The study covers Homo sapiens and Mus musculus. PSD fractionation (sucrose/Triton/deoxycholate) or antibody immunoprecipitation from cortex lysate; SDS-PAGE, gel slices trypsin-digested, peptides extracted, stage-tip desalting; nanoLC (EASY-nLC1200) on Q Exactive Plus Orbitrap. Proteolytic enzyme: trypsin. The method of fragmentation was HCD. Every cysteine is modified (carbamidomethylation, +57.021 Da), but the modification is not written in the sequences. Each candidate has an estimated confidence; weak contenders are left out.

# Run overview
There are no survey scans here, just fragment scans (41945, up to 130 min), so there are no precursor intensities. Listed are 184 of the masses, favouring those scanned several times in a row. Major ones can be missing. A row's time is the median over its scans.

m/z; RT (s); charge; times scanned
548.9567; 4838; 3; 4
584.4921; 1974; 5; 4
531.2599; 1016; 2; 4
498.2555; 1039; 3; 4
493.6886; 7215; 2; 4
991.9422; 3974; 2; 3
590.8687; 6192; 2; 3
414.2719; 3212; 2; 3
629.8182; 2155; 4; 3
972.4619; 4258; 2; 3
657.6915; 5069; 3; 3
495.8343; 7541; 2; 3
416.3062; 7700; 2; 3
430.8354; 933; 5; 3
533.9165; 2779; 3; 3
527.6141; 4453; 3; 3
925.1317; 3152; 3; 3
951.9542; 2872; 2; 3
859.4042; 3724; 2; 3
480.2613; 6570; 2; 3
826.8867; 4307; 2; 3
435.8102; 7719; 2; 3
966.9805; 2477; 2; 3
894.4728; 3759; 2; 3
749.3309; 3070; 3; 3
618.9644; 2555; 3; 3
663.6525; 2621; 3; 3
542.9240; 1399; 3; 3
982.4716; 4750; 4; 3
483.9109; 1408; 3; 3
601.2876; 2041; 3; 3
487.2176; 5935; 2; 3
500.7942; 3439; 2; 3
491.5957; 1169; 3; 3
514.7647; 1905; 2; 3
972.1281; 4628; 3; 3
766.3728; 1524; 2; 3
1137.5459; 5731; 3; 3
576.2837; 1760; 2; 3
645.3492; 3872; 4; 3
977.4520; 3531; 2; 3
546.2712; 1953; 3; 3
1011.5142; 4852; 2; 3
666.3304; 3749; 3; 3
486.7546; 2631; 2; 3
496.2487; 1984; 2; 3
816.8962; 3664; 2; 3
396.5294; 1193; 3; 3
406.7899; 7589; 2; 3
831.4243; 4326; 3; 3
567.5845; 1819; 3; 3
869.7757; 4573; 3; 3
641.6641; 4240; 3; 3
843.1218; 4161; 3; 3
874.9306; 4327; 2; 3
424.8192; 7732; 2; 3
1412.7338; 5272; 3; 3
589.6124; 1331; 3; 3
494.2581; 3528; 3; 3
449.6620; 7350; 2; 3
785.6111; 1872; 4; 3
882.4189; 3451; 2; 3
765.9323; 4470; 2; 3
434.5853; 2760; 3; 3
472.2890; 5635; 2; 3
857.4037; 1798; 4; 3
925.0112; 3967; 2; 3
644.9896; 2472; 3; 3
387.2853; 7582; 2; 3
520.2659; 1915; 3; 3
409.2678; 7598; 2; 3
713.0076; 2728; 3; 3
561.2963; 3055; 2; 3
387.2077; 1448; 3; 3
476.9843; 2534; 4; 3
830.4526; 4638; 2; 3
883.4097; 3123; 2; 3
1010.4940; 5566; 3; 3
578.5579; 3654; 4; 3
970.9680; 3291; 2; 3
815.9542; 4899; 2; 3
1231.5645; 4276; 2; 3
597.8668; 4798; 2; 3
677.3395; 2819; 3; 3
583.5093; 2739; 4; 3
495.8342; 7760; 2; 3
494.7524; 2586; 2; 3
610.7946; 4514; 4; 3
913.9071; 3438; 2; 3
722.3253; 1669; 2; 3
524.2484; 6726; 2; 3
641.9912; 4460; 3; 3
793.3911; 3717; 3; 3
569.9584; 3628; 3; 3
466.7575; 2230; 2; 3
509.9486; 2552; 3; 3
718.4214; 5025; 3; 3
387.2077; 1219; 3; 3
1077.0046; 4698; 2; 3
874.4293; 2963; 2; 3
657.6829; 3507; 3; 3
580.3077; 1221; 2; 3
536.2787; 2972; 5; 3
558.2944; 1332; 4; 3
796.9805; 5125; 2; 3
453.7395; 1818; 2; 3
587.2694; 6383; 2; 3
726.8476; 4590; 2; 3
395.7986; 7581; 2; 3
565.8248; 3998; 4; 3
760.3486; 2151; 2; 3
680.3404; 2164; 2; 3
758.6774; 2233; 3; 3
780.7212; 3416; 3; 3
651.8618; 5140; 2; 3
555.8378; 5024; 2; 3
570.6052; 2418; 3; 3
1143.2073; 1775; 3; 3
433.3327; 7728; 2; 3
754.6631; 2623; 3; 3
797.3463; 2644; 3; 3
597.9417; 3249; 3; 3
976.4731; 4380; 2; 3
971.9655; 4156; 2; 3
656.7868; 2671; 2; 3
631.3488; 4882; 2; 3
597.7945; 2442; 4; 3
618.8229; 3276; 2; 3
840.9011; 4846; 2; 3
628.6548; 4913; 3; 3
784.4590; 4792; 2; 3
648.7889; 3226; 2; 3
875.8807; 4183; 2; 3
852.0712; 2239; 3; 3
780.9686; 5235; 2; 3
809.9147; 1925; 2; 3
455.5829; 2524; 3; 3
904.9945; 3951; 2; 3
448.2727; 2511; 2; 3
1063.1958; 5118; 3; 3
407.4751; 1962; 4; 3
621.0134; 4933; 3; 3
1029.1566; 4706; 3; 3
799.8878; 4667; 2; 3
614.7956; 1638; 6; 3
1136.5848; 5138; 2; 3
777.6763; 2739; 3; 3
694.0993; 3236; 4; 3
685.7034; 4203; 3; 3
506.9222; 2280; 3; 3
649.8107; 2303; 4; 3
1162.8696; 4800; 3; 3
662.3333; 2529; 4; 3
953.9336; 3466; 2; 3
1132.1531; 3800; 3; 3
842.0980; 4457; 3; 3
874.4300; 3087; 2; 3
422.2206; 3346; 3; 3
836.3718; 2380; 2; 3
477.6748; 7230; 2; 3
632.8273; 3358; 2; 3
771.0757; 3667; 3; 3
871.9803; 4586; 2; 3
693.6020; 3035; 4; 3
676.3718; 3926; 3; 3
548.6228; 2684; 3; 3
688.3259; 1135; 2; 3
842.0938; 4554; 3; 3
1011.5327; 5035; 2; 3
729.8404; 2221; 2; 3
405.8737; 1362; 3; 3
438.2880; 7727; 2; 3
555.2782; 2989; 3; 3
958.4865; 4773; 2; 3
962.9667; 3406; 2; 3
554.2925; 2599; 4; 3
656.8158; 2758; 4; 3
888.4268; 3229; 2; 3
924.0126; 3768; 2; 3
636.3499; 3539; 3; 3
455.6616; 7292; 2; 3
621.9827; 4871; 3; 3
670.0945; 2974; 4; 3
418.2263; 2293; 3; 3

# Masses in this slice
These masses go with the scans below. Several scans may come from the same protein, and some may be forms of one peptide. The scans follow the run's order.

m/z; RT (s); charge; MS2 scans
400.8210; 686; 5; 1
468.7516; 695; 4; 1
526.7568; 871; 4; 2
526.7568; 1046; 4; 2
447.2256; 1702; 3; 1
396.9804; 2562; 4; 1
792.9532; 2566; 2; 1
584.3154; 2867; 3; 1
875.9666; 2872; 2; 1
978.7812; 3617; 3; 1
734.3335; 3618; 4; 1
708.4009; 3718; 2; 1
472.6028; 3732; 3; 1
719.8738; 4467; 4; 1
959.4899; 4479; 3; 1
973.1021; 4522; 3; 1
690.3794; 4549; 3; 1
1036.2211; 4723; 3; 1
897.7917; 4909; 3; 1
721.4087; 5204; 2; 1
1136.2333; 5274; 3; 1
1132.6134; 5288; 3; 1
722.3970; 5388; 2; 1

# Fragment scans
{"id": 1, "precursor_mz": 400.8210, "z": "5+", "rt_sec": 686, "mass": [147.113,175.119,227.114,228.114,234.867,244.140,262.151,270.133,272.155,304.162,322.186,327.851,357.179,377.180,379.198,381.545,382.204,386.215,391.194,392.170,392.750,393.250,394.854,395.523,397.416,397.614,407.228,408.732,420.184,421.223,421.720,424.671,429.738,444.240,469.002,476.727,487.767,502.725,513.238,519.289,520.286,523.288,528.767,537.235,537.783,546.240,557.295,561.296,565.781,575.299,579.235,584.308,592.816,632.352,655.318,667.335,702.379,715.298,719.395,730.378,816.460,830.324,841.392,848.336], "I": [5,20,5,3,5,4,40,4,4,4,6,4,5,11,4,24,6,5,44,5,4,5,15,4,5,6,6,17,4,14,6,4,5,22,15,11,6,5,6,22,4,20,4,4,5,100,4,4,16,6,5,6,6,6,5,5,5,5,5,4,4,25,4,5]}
Peak labels:
- 175.119: y1
- 304.162: y2
- 381.545: y11 3+
- 391.194: y3
- 397.416: p-NH3 5+
- 397.614: p-NH3 5+ 13C
- 408.732: y7 2+
- 421.223: b7-NH3 2+
- 429.738: b7 2+
- 487.767: y9 2+
- 519.289: y4
- 523.288: y10 2+
- 557.295: y15 3+
- 584.308: b11-NH3 2+
- 592.816: b11 2+
- 702.379: y6-NH3
- 719.395: y6
- 816.460: y7
Peptide: KTTHRPHPAASPSLKSER
ID confidence: 99%
Next best: nothing close
Source protein: Ankyrin-2 (ANK2, Q01484)

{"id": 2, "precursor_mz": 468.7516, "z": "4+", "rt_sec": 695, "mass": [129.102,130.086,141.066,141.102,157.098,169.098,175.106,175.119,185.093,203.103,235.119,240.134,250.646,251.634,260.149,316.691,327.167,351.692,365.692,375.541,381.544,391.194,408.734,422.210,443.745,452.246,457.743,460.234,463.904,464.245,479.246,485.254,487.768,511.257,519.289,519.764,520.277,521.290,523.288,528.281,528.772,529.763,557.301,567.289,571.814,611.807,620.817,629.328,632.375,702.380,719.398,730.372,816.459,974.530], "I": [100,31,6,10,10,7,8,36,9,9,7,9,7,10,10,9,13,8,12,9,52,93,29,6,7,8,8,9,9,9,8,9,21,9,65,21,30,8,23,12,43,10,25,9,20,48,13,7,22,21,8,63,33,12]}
Compared with scan 1, this peptide measures about 128.09 Da lighter. The peaks in common include scan 1's y4, y6, y7, y7 2+, y9 2+, y10 2+, y11 3+ and y15 3+. Moved by the same mass, divided by the ion's charge: scan 1's b7 2+ to 365.692 (b6 2+ here), b11 2+ to 528.772 (b10 2+ here).
Peak labels:
- 141.102: internal-PA-CO
- 169.098: internal-PA
- 175.106: a2
- 175.119: y1
- 185.093: b2-H2O
- 203.103: b2
- 235.119: internal-PH
- 240.134: internal-PAA
- 251.634: y4-NH3 2+
- 260.149: y4 2+
- 316.691: y5 2+
- 327.167: internal-PAAS
- 351.692: y6-NH3 2+
- 365.692: b6 2+
- 381.544: y11 3+
- 391.194: y3
- 408.734: y7 2+
- 452.246: y8 2+
- 464.245: p-H2O 4+
- 485.254: b9 2+
- 487.768: y9 2+
- 519.289: y4
- 519.764: b10-H2O 2+
- 523.288: y10 2+
- 528.281: internal-HRPH
- 528.772: b10 2+
- 557.301: y15 3+
- 571.814: y11 2+
- 611.807: b12-H2O 2+
- 620.817: b12 2+
- 632.375: y5
- 702.380: y6-NH3
- 719.398: y6
- 730.372: b6
- 816.459: y7
- 974.530: y9
Peptide: TTHRPHPAASPSLKSER
ID confidence: 99%
Next best: nothing close
Source protein: Ankyrin-2 (ANK2, Q01484)

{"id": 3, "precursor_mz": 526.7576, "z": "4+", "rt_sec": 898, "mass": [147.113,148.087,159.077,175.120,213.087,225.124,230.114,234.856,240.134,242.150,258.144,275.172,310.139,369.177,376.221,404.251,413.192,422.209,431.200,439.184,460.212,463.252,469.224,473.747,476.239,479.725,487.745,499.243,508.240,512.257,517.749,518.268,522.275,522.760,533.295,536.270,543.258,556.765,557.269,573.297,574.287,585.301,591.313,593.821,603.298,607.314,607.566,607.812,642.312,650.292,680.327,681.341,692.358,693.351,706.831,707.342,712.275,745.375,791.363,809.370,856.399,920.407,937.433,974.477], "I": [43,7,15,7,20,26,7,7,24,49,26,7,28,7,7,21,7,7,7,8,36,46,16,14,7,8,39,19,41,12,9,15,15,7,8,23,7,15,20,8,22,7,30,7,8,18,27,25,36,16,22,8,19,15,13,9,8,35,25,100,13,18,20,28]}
Peak labels:
- 147.113: y1
- 258.144: y2-NH3
- 275.172: y2
- 310.139: internal-PPD
- 376.221: y3
- 431.200: b8 2+
- 439.184: internal-PPDE
- 463.252: y4
- 487.745: b9 2+
- 508.240: y9-H2O 2+
- 536.270: b10 2+
- 556.765: y10-H2O 2+
- 557.269: y10-H2O 2+ 13C
- 573.297: y5-H2O
- 574.287: y5-NH3
- 591.313: y5
- 642.312: b12 2+
- 692.358: y6
- 706.831: b13 2+
- 974.477: b9
Peptide: SSEKEGKDIPPDETQSTQK
ID confidence: 99%
Next best: nothing close
Source protein: Ankyrin-2 (ANK2, Q01484)

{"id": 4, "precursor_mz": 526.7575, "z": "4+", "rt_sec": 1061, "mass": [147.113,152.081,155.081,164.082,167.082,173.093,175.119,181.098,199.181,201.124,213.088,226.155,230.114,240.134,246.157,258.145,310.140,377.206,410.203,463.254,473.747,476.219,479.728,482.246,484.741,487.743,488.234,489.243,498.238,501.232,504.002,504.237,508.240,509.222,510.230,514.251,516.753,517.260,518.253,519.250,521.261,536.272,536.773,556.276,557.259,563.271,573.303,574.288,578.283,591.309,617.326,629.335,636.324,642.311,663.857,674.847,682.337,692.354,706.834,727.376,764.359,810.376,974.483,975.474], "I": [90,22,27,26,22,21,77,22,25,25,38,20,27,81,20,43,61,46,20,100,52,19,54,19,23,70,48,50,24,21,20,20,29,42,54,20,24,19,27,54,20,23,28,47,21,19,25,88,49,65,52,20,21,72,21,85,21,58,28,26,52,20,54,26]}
Same precursor as scan 3, but 3 min later. Recurring here: scan 3's b9 2+, b10 2+, b12 2+, b13 2+, y1, y4, y5 and y6.
Peak labels:
- 147.113: y1
- 258.145: y2-NH3
- 310.140: internal-PPD
- 463.254: y4
- 487.743: b9 2+
- 508.240: y9-H2O 2+
- 536.272: b10 2+
- 536.773: b10 2+ 13C
- 557.259: y10-NH3 2+
- 573.303: y5-H2O
- 574.288: y5-NH3
- 591.309: y5
- 642.311: b12 2+
- 692.354: y6
- 706.834: b13 2+
- 974.483: b9
Peptide: SSEKEGKDIPPDETQSTQK
ID confidence: 90%
Next best: nothing close
Source protein: Ankyrin-2 (ANK2, Q01484)

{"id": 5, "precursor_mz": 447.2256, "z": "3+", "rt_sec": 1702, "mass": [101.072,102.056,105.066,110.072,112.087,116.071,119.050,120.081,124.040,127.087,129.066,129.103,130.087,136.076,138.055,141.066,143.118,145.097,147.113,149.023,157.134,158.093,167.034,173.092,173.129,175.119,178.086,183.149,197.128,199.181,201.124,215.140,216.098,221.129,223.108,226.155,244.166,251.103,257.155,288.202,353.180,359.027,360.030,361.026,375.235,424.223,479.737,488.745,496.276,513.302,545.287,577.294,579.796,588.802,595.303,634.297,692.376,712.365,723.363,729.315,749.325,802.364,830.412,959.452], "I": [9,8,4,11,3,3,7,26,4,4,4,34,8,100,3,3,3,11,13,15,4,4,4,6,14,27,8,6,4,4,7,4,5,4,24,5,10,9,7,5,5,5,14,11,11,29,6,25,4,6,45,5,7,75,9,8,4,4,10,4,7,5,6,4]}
Peak labels:
- 102.056: E immonium
- 112.087: R-NH3 immonium
- 136.076: Y immonium
- 158.093: y1-NH3
- 173.129: internal-SL-CO
- 175.119: y1
- 201.124: internal-SL
- 223.108: a2
- 251.103: b2
- 288.202: y2
- 375.235: y3
- 424.223: y8 2+
- 479.737: y9-H2O 2+
- 488.745: y9 2+
- 545.287: y10 2+
- 577.294: y5
- 579.796: y11-H2O 2+
- 588.802: y11 2+
- 830.412: y8-NH3
- 959.452: y9-NH3
Peptide: YSLEGGRSDSLR
ID confidence: 99%
Next best: nothing close
Source protein: Ankyrin-2 (ANK2, Q01484)

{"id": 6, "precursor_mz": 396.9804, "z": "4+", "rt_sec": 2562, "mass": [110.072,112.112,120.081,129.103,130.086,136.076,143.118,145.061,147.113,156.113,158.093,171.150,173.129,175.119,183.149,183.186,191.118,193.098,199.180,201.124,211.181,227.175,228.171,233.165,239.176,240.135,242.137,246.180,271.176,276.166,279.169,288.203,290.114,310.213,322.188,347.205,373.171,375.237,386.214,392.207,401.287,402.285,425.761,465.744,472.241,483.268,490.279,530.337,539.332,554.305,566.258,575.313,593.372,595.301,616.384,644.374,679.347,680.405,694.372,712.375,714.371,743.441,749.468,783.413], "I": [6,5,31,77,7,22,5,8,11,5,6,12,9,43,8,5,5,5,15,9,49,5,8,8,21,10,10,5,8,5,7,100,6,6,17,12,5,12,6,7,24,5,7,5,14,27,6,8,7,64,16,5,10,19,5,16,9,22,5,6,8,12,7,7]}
Peak labels:
- 158.093: y1-NH3
- 175.119: y1
- 228.171: b2
- 271.176: y2-NH3
- 288.203: y2
- 373.171: internal-KED
- 401.287: y3
- 472.241: b4
- 644.374: y5
- 714.371: b6
- 743.441: y6
Peptide: VKEDLEKVNEILR
ID confidence: 99%
Next best: nothing close
Source protein: Ankyrin-2 (ANK2, Q01484)

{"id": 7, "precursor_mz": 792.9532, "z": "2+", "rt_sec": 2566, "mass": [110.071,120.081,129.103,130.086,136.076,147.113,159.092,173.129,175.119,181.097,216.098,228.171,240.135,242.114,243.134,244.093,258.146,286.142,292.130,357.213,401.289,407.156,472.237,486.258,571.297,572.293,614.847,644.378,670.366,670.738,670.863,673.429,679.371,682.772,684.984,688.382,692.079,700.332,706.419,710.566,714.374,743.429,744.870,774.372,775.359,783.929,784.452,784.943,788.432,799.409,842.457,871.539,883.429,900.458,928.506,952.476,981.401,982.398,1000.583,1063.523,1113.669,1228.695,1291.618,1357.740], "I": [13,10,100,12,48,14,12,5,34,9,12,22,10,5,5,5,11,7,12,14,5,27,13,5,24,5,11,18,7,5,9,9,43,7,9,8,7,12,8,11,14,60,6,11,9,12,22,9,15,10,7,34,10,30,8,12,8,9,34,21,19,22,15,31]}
Same neutral mass as scan 6, at another charge and at about the same time. The peaks in common include scan 6's b2, b4, b6, y1, y3, y5 and y6.
Peak labels:
- 175.119: y1
- 216.098: internal-NE-CO
- 228.171: b2
- 240.135: internal-KE-H2O
- 243.134: internal-LE
- 244.093: internal-NE
- 258.146: internal-KE
- 357.213: b3
- 401.289: y3
- 472.237: b4
- 486.258: internal-KEDL
- 614.847: y10 2+
- 644.378: y5
- 670.366: y11-H2O 2+
- 670.863: y11-NH3 2+
- 679.371: y11 2+
- 714.374: b6
- 743.429: y6
- 784.452: p-NH3 2+
- 842.457: b7
- 871.539: y7
- 1000.583: y8
- 1113.669: y9
- 1228.695: y10
- 1357.740: y11
Peptide: VKEDLEKVNEILR
ID confidence: 99%
Next best: nothing close
Source protein: Ankyrin-2 (ANK2, Q01484)
Probably mixed in: YQDLYTVEPNNAR, charge 2, m/z 791.88; its peaks: b2 292.130, b3 407.156, y5 571.297, y7 799.409, y8 900.458, y9 1063.523

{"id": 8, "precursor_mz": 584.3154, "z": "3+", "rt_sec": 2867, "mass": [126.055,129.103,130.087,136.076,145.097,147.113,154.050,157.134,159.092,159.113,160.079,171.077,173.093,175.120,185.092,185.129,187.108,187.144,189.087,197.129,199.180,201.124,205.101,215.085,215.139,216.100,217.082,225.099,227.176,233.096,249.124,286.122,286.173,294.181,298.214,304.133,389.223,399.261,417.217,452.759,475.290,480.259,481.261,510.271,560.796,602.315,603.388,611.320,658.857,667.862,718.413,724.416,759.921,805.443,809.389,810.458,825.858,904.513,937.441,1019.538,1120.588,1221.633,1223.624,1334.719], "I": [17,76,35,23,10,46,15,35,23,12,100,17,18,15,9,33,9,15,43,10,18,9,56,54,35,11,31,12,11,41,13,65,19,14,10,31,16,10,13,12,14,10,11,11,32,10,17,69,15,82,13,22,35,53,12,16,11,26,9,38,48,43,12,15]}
Peak labels:
- 129.103: y1-H2O
- 130.087: y1-NH3
- 145.097: internal-TA-CO
- 147.113: y1
- 157.134: internal-AI-CO
- 159.113: internal-VS-CO
- 173.093: internal-TA
- 185.129: internal-AI
- 187.108: internal-VS
- 187.144: internal-LT-CO
- 189.087: internal-TD-CO
- 197.129: internal-LT-H2O
- 199.180: internal-IL-CO
- 201.124: internal-SI
- 205.101: a2
- 215.085: b2-H2O
- 215.139: internal-LT
- 216.100: internal-AGS
- 217.082: internal-TD
- 227.176: internal-IL
- 233.096: b2
- 286.122: b3-H2O
- 298.214: internal-AIL
- 304.133: b3
- 389.223: a4
- 399.261: internal-TAIL
- 417.217: b4
- 452.759: y9 2+
- 475.290: y5
- 510.271: y10 2+
- 560.796: y11 2+
- 602.315: y12-H2O 2+
- 603.388: y6
- 611.320: y12 2+
- 658.857: y13-H2O 2+
- 667.862: y13 2+
- 718.413: y7
- 759.921: y15 2+
- 805.443: y8
- 904.513: y9
- 1019.538: y10
- 1120.588: y11
- 1221.633: y12
- 1334.719: y13
Peptide: MTAILTTDVSDKAGSIK
ID confidence: 50%
Next best: MTAILTTDVSDKAGSLK, probability 50%
These differ only by I and L, which have the same mass.
Source protein: Ankyrin-2 (ANK2, Q01484)

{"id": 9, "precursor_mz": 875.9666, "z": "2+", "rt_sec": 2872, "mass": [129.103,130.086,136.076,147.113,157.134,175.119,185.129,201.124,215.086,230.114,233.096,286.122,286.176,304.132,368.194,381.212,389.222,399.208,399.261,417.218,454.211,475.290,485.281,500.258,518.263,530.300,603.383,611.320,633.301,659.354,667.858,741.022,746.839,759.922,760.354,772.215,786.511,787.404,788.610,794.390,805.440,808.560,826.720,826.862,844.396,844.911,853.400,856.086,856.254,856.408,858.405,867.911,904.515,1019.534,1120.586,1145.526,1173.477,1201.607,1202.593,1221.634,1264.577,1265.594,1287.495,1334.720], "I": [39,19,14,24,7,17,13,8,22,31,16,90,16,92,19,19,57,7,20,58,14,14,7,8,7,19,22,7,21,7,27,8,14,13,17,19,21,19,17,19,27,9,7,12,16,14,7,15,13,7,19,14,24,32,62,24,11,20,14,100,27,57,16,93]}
Peak labels:
- 129.103: y1-H2O
- 130.086: y1-NH3
- 147.113: y1
- 157.134: internal-AI-CO
- 185.129: internal-AI
- 201.124: internal-SI
- 215.086: b2-H2O
- 233.096: b2
- 286.122: b3-H2O
- 286.176: internal-TAI
- 304.132: b3
- 389.222: a4
- 399.208: b4-H2O
- 399.261: internal-TAIL
- 417.218: b4
- 475.290: y5
- 530.300: b5
- 603.383: y6
- 611.320: y12 2+
- 659.354: y13-NH3 2+
- 667.858: y13 2+
- 759.922: y15 2+
- 805.440: y8
- 904.515: y9
- 1019.534: y10
- 1120.586: y11
- 1221.634: y12
- 1334.720: y13
Peptide: MTAILTTDVSDKAGSIK
ID confidence: 50%
Next best: MTAILTTDVSDKAGSLK, probability 50%
These differ only by I and L, which have the same mass.
Source protein: Ankyrin-2 (ANK2, Q01484)

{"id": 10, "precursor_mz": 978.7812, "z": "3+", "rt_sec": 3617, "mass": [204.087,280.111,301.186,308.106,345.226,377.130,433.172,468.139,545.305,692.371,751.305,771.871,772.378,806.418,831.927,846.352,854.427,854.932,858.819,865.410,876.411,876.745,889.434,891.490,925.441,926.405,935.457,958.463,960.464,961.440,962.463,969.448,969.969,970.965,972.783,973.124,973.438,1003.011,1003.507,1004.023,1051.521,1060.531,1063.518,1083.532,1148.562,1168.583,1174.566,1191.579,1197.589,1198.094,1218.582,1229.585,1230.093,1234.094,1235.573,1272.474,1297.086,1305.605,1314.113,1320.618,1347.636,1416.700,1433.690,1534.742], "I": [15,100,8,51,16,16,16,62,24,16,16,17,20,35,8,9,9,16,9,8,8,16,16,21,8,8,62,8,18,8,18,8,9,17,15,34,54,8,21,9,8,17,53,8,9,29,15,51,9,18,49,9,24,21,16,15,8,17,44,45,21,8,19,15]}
Peak labels:
- 280.111: a2
- 308.106: b2
- 345.226: y3
- 468.139: b3
- 545.305: y5
- 692.371: y6
- 751.305: b12 2+
- 806.418: y7
- 831.927: y14 2+
- 876.411: y22 3+
- 876.745: y22 3+ 13C
- 889.434: y15 2+
- 935.457: y8
- 972.783: p-H2O 3+
- 973.124: p-H2O 3+ 13C
- 1003.011: y17 2+
- 1051.521: y18-H2O 2+
- 1060.531: y18 2+
- 1063.518: y9
- 1168.583: y20 2+
- 1174.566: y10-NH3
- 1191.579: y10
- 1234.094: y21 2+
- 1272.474: b10
- 1305.605: y22-NH3 2+
- 1314.113: y22 2+
- 1320.618: y11
- 1416.700: y12-NH3
- 1433.690: y12
- 1534.742: y13
Peptide: CFCMTDDKVDKTLEQQENFAEVAR
ID confidence: 90%
Next best: nothing close
Source protein: Ankyrin-2 (ANK2, Q01484)

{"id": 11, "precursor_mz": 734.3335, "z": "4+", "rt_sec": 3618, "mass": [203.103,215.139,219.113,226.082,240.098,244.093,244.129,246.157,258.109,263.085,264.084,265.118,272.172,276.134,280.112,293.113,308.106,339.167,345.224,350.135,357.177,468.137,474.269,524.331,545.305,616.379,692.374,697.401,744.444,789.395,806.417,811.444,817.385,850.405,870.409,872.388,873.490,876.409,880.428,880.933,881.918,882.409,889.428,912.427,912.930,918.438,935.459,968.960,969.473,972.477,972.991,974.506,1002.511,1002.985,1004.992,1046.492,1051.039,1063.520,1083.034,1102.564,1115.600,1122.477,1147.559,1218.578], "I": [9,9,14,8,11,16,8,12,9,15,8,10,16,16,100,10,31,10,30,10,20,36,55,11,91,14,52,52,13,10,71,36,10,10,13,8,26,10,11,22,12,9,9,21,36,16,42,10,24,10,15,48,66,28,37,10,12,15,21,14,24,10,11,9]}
The same neutral mass as scan 10, at another charge and at about the same time. The peaks in common include that scan's b3, y3, y5, y6, y7, y8, y9 and y22 3+.
Peak labels:
- 215.139: internal-TL
- 219.113: internal-FA
- 226.082: internal-EN-H2O
- 240.098: internal-EQ-H2O
- 244.093: internal-EN
- 244.129: internal-DK
- 246.157: y2
- 258.109: internal-EQ
- 280.112: a2
- 308.106: b2
- 345.224: y3
- 468.137: b3
- 474.269: y4
- 545.305: y5
- 692.374: y6
- 789.395: y7-NH3
- 806.417: y7
- 876.409: y22 3+
- 880.428: y15-H2O 2+
- 880.933: y15-NH3 2+
- 918.438: y8-NH3
- 935.459: y8
- 1046.492: y9-NH3
- 1063.520: y9
Peptide: CFCMTDDKVDKTLEQQENFAEVAR
ID confidence: 99%
Next best: nothing close
Source protein: Ankyrin-2 (ANK2, Q01484)

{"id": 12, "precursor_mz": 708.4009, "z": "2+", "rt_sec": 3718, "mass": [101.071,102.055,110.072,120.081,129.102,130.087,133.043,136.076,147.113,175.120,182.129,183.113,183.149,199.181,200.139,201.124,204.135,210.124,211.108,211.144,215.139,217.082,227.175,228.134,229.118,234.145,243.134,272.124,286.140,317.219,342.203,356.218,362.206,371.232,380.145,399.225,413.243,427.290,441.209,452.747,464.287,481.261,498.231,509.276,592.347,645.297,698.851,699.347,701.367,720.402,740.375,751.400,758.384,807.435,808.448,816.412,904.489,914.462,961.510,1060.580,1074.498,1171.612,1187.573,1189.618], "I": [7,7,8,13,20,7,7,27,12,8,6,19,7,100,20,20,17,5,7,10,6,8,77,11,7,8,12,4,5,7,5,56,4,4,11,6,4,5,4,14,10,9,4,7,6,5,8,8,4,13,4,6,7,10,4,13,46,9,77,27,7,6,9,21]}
Peak labels:
- 101.071: Q immonium
- 102.055: E immonium
- 120.081: F immonium
- 129.102: y1-H2O
- 130.087: y1-NH3
- 147.113: y1
- 199.181: a2
- 201.124: internal-EV-CO
- 204.135: y2
- 211.108: internal-EV-H2O
- 215.139: internal-IE-CO
- 227.175: b2
- 229.118: internal-EV
- 243.134: internal-IE
- 286.140: internal-EVG
- 317.219: y3
- 342.203: internal-IEV
- 356.218: b3
- 399.225: internal-IEVG
- 441.209: internal-PSGAQ
- 452.747: y9 2+
- 464.287: y4
- 481.261: y10 2+
- 592.347: y5
- 720.402: y7
- 807.435: y8
- 904.489: y9
- 961.510: y10
- 1060.580: y11
- 1171.612: y12-H2O
- 1189.618: y12
Peptide: LIEVGPSGAQFLGK
ID confidence: 99%
Next best: nothing close
Source protein: Ankyrin-2 (ANK2, Q01484)

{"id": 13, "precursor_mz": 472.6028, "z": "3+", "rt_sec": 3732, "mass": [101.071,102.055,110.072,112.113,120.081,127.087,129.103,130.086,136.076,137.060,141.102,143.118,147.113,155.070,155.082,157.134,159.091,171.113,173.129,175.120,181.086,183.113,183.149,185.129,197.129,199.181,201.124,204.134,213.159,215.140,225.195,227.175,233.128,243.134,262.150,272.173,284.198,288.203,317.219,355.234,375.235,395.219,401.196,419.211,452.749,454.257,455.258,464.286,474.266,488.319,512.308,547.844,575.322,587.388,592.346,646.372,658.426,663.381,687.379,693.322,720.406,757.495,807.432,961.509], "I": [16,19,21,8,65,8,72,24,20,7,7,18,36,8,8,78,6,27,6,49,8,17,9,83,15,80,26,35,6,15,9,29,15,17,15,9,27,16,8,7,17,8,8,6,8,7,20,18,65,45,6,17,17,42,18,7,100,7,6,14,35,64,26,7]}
Same neutral mass as scan 12, at another charge and at about the same time. The peaks in common include that scan's y2, y3, y4, y5, y7, y8, y9 2+ and y10.
Peak labels:
- 101.071: Q immonium
- 102.055: E immonium
- 120.081: F immonium
- 129.103: y1-H2O
- 130.086: y1-NH3
- 147.113: y1
- 199.181: a2
- 204.134: y2
- 227.175: b2
- 317.219: y3
- 395.219: y8-H2O 2+
- 452.749: y9 2+
- 464.286: y4
- 512.308: b5
- 575.322: y5-NH3
- 592.346: y5
- 663.381: y6
- 720.406: y7
- 807.432: y8
- 961.509: y10
Peptide: LIEVGPSGAQFLGK
ID confidence: 99%
Next best: nothing close
Source protein: Ankyrin-2 (ANK2, Q01484)
Probably mixed in: ALVAVLLSR, charge 2, m/z 471.31; its peaks: y1 175.120, b2 185.129, y2 262.150, b3 284.198, b4 355.234, y3 375.235, y4 488.319, y5 587.388, y6 658.426, y7 757.495

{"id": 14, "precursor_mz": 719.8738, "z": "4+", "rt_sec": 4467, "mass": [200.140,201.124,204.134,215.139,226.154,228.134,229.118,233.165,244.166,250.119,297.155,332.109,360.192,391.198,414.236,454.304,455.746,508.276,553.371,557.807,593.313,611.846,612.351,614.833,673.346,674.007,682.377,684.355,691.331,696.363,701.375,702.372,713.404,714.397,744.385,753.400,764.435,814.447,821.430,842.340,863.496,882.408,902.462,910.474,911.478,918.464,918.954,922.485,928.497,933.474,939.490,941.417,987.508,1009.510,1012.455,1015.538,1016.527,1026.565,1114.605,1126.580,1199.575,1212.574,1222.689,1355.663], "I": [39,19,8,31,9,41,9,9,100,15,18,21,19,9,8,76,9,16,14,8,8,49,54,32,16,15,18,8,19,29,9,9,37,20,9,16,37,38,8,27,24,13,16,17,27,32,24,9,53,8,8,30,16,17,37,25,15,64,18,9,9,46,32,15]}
Peak labels:
- 200.140: internal-LN-CO
- 201.124: internal-VE-CO
- 226.154: y2-H2O
- 228.134: internal-LN
- 229.118: internal-VE
- 244.166: y2
- 332.109: internal-TDD
- 391.198: internal-NYL
- 414.236: b4
- 454.304: y4
- 455.746: y8-H2O 2+
- 508.276: b10 2+
- 553.371: y5
- 557.807: b11 2+
- 614.833: b12 2+
- 696.363: b13 2+
- 713.404: y6
- 744.385: b7
- 814.447: y7
- 902.462: b9
- 910.474: y8-H2O
- 911.478: y8-NH3
- 918.464: b17 2+
- 928.497: y8
- 1015.538: b10
- 1016.527: y18 2+
- 1114.605: b11
- 1355.663: y12-NH3
Peptide: GKVEKDSTGLVNYLTDDLNTCVPLPK
ID confidence: 99%
Next best: nothing close
Source protein: Ankyrin-2 (ANK2, Q01484)
Probably mixed in: TLPVYVSFVQVGK, charge 2, m/z 718.91; its peaks: y2 204.134, b2 215.139, y7 764.435, y8 863.496, y9 1026.565, y11 1222.689

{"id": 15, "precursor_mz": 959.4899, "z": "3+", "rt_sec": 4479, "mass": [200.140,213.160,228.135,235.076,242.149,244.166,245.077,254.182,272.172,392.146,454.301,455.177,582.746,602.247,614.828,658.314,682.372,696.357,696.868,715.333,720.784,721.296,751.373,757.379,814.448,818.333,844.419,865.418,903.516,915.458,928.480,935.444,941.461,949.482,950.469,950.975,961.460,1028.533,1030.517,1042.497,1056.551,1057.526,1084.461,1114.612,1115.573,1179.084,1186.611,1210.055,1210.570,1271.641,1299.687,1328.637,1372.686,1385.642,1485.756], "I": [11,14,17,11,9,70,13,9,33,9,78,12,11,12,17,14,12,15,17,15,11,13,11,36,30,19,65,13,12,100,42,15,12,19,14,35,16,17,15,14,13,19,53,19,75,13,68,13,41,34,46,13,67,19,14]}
Same neutral mass as scan 14, at another charge and at about the same time. Shared peaks include scan 14's b11, b12 2+, b13 2+, y2, y4, y7 and y8.
Peak labels:
- 244.166: y2
- 454.301: y4
- 614.828: b12 2+
- 696.357: b13 2+
- 814.448: y7
- 928.480: y8
- 1114.612: b11
- 1271.641: y11
- 1372.686: y12
- 1485.756: y13
Peptide: GKVEKDSTGLVNYLTDDLNTCVPLPK
ID confidence: 90%
Next best: nothing close
Source protein: Ankyrin-2 (ANK2, Q01484)

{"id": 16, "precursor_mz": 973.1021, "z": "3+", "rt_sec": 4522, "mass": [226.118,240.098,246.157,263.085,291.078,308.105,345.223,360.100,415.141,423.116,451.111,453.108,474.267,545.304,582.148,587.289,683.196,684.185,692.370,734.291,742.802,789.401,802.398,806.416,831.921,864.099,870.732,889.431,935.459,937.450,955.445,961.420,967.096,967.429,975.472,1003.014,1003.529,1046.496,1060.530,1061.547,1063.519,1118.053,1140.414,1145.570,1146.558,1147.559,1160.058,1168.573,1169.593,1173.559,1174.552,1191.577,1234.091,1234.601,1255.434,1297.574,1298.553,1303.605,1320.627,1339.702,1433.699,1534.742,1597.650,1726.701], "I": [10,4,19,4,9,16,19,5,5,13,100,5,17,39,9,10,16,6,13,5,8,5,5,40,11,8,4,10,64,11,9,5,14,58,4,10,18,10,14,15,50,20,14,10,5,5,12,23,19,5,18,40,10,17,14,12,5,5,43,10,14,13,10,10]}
Peak labels: none
Peptide: unknown

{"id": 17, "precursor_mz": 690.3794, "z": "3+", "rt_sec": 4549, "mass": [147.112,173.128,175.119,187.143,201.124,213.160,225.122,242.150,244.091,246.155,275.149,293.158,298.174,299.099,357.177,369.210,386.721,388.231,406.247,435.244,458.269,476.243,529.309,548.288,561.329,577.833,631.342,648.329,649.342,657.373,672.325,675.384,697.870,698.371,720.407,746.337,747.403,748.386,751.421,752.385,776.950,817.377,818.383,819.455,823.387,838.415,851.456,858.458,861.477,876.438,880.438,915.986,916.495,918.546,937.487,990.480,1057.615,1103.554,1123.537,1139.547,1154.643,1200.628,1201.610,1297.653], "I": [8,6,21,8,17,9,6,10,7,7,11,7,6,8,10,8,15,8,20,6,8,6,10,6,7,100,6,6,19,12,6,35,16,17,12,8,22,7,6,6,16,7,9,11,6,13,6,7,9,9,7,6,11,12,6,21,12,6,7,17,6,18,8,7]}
Peak labels:
- 175.119: y1
- 275.149: b2-H2O
- 293.158: b2
- 357.177: internal-LNE
- 386.721: b7 2+
- 388.231: b3-H2O
- 406.247: b3
- 435.244: b8 2+
- 561.329: y5
- 649.342: y12 2+
- 657.373: b6-H2O
- 675.384: b6
- 697.870: y13 2+
- 698.371: y13 2+ 13C
- 747.403: y7
- 876.438: y8
- 990.480: y9
- 1103.554: y10
- 1200.628: y11
- 1297.653: y12
Peptide: [Acetyl]-LHLPTAPPPLNEGESLVSR
ID confidence: 80%
Next best: nothing close
Source protein: Ankyrin-2 (ANK2, Q01484), if the peptide is right

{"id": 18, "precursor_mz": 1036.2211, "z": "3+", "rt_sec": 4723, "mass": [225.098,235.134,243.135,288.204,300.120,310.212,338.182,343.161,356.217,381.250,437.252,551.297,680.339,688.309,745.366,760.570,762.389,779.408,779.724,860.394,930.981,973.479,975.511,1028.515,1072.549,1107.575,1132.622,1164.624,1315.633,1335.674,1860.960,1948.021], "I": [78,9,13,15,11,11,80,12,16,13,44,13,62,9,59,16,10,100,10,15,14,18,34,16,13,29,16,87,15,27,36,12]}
Peak labels:
- 225.098: b2
- 300.120: internal-SPD
- 310.212: internal-PVL
- 338.182: b3
- 343.161: internal-VNE
- 381.250: internal-PVLA
- 437.252: b4
- 551.297: b5
- 680.339: b6
- 762.389: b7-NH3
- 779.408: b7
- 930.981: y16 2+
- 975.511: b9
- 1107.575: y9
- 1132.622: y21-CH4SO 2+
- 1164.624: y21 2+
- 1335.674: y11
- 1860.960: y16
- 1948.021: y17
Peptide: SHLVNEVPVLASPDLLSEVSEM[Oxidation]KQDLIK
ID confidence: 90%
Next best: nothing close
Source protein: Ankyrin-2 (ANK2, Q01484)

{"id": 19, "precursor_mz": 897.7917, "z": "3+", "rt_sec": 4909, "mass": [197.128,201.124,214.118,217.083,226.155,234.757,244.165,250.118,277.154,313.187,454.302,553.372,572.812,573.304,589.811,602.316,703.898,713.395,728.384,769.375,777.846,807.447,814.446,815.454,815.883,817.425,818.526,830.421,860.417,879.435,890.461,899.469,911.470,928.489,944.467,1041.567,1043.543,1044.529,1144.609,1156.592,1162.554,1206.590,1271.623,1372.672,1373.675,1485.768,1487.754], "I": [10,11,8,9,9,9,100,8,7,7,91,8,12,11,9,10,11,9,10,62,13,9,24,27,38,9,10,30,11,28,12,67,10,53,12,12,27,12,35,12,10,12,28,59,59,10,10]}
Against scan 15, this peptide measures about 185.09 Da lighter. Shared peaks include that scan's y2, y4, y7, y8, y11, y12 and y13.
Peak labels:
- 197.128: internal-VP
- 201.124: a2
- 214.118: internal-VN
- 226.155: y2-H2O
- 244.165: y2
- 277.154: internal-YL
- 454.302: y4
- 553.372: y5
- 713.395: y6
- 814.446: y7
- 830.421: b8
- 911.470: b9-H2O
- 928.489: y8
- 1041.567: y9
- 1043.543: b10
- 1156.592: y10
- 1206.590: b11
- 1271.623: y11
- 1372.672: y12
- 1373.675: y12 13C
- 1485.768: y13
Peptide: VEKDSTGLVNYLTDDLNTCVPLPK
ID confidence: 99%
Next best: nothing close
Source protein: Ankyrin-2 (ANK2, Q01484)

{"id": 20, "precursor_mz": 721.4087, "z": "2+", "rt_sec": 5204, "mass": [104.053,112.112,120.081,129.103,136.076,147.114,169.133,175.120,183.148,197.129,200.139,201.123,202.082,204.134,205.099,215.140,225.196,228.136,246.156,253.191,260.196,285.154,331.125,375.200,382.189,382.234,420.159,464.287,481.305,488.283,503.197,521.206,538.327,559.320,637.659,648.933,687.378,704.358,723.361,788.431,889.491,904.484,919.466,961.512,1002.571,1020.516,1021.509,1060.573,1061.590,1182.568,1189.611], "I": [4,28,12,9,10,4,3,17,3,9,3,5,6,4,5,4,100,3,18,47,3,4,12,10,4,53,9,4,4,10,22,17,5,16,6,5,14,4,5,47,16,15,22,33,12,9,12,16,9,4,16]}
Relative to scan 12, this peptide measures about 26.02 Da heavier. The peaks in common include scan 12's y1, y2, y4, y9, y10, y11 and y12. Shifted by that mass: that scan's b2 to 253.191, b3 to 382.234.
Peak labels:
- 112.112: a1
- 120.081: F immonium
- 129.103: y1-H2O
- 147.114: y1
- 204.134: y2
- 225.196: a2
- 253.191: b2
- 382.234: b3
- 464.287: y4
- 481.305: b4
- 538.327: b5
- 904.484: y9
- 961.512: y10
- 1060.573: y11
- 1189.611: y12
Peptide: [Delta:H(2)C(2)]-LIEVGPSGAQFLGK
ID confidence: 85%
Next best: nothing close
Source protein: Ankyrin-2 (ANK2, Q01484)

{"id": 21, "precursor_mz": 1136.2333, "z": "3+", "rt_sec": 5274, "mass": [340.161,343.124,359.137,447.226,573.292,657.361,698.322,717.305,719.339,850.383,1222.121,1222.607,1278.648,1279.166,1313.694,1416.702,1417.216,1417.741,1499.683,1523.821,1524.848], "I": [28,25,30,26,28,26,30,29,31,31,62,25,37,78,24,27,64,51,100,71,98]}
Peak labels:
- 343.124: b4-H2O
- 573.292: b6
- 657.361: y11 2+
- 850.383: b8
- 1222.121: y21 2+
- 1278.648: y22 2+
- 1313.694: y11
- 1417.216: y24 2+
- 1523.821: y13
Peptide: DSTGLVNYLTDDLN[Deamidated]TCVPLPKEQLQTVQDK picked at isotope +1
ID confidence: 30%
Next best: DSTGLVNYLTDDLNTCVPLPKEQLQTVQDK picked at isotope +2, probability 25%
Deamidation and a 13C precursor both add about 1 Da.
Source protein: Ankyrin-2 (ANK2, Q01484), if the peptide is right

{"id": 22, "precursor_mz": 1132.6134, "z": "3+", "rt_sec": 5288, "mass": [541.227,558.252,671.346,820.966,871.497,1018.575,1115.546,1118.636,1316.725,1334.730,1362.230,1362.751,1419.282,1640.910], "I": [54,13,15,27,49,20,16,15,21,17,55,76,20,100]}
Peak labels:
- 541.227: b5-NH3
- 558.252: b5
- 671.346: b6
- 820.966: y15 2+
- 871.497: y8
- 1018.575: y9
- 1316.725: y12
- 1362.230: y27 2+
- 1640.910: y15
Peptide: QDSNLIGPEGGVLSSTVVPQVQAVFPEGALTKR picked at isotope +2
ID confidence: 60%
Next best: nothing close
Source protein: Ankyrin-2 (ANK2, Q01484), if the peptide is right

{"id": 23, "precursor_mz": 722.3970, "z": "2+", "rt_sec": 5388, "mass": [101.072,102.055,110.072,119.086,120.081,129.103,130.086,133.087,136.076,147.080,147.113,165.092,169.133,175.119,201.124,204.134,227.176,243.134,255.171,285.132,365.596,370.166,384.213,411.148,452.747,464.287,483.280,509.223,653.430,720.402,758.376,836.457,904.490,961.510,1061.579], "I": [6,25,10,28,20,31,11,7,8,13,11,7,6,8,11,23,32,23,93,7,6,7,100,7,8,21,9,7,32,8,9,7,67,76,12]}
Compared with scan 12, this peptide measures about 27.99 Da heavier. The peaks in common include scan 12's y1, y2, y4, y7, y9, y9 2+ and y10. Moved by the same mass: that scan's b2 to 255.171, b3 to 384.213.
Peak labels:
- 101.072: Q immonium
- 102.055: E immonium
- 120.081: F immonium
- 129.103: y1-H2O
- 130.086: y1-NH3
- 147.113: y1
- 204.134: y2
- 227.176: a2
- 243.134: internal-IE
- 255.171: b2
- 384.213: b3
- 452.747: y9 2+
- 464.287: y4
- 483.280: b4
- 720.402: y7
- 904.490: y9
- 961.510: y10
Peptide: [Formyl]-LIEVGPSGAQFLGK
ID confidence: 85%
Next best: nothing close
Source protein: Ankyrin-2 (ANK2, Q01484)

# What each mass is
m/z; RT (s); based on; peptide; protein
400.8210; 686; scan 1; KTTHRPHPAASPSLKSER; ANK2
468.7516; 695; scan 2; TTHRPHPAASPSLKSER; ANK2
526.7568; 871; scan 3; SSEKEGKDIPPDETQSTQK; ANK2
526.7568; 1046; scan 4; SSEKEGKDIPPDETQSTQK; ANK2
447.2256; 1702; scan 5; YSLEGGRSDSLR; ANK2
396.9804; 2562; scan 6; VKEDLEKVNEILR; ANK2
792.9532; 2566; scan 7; VKEDLEKVNEILR; ANK2
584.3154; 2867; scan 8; MTAILTTDVSDKAGSIK (I or L uncertain); ANK2
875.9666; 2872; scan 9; MTAILTTDVSDKAGSIK (I or L uncertain); ANK2
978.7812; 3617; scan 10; CFCMTDDKVDKTLEQQENFAEVAR; ANK2
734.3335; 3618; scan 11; CFCMTDDKVDKTLEQQENFAEVAR; ANK2
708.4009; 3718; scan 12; LIEVGPSGAQFLGK; ANK2
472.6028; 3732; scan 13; LIEVGPSGAQFLGK; ANK2
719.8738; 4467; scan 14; GKVEKDSTGLVNYLTDDLNTCVPLPK; ANK2
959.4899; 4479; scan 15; GKVEKDSTGLVNYLTDDLNTCVPLPK; ANK2
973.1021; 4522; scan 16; unknown; -
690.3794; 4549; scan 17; [Acetyl]-LHLPTAPPPLNEGESLVSR (uncertain); ANK2, if the peptide is right
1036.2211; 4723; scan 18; SHLVNEVPVLASPDLLSEVSEM[Oxidation]KQDLIK; ANK2
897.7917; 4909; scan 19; VEKDSTGLVNYLTDDLNTCVPLPK; ANK2
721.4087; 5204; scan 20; [Delta:H(2)C(2)]-LIEVGPSGAQFLGK; ANK2
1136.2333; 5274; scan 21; DSTGLVNYLTDDLN[Deamidated]TCVPLPKEQLQTVQDK picked at isotope +1 (only a guess); ANK2, if the peptide is right
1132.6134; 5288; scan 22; QDSNLIGPEGGVLSSTVVPQVQAVFPEGALTKR picked at isotope +2 (uncertain); ANK2, if the peptide is right
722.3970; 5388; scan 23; [Formyl]-LIEVGPSGAQFLGK; ANK2

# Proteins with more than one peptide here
- Scans 1, 2, 3, 4, 5, 6, 7, 8, 9, 10, 11, 12, 13, 14, 15, 18, 19, 20 and 23: 11 peptides of Ankyrin-2 (ANK2, Q01484). These scans cover residues 889-900, 1030-1043, 1346-1369, 1489-1533, 1555-1567, 1627-1652, 1674-1692 and 1800-1817 of its 3957 residues. Scans 17, 21 and 22 may belong here too.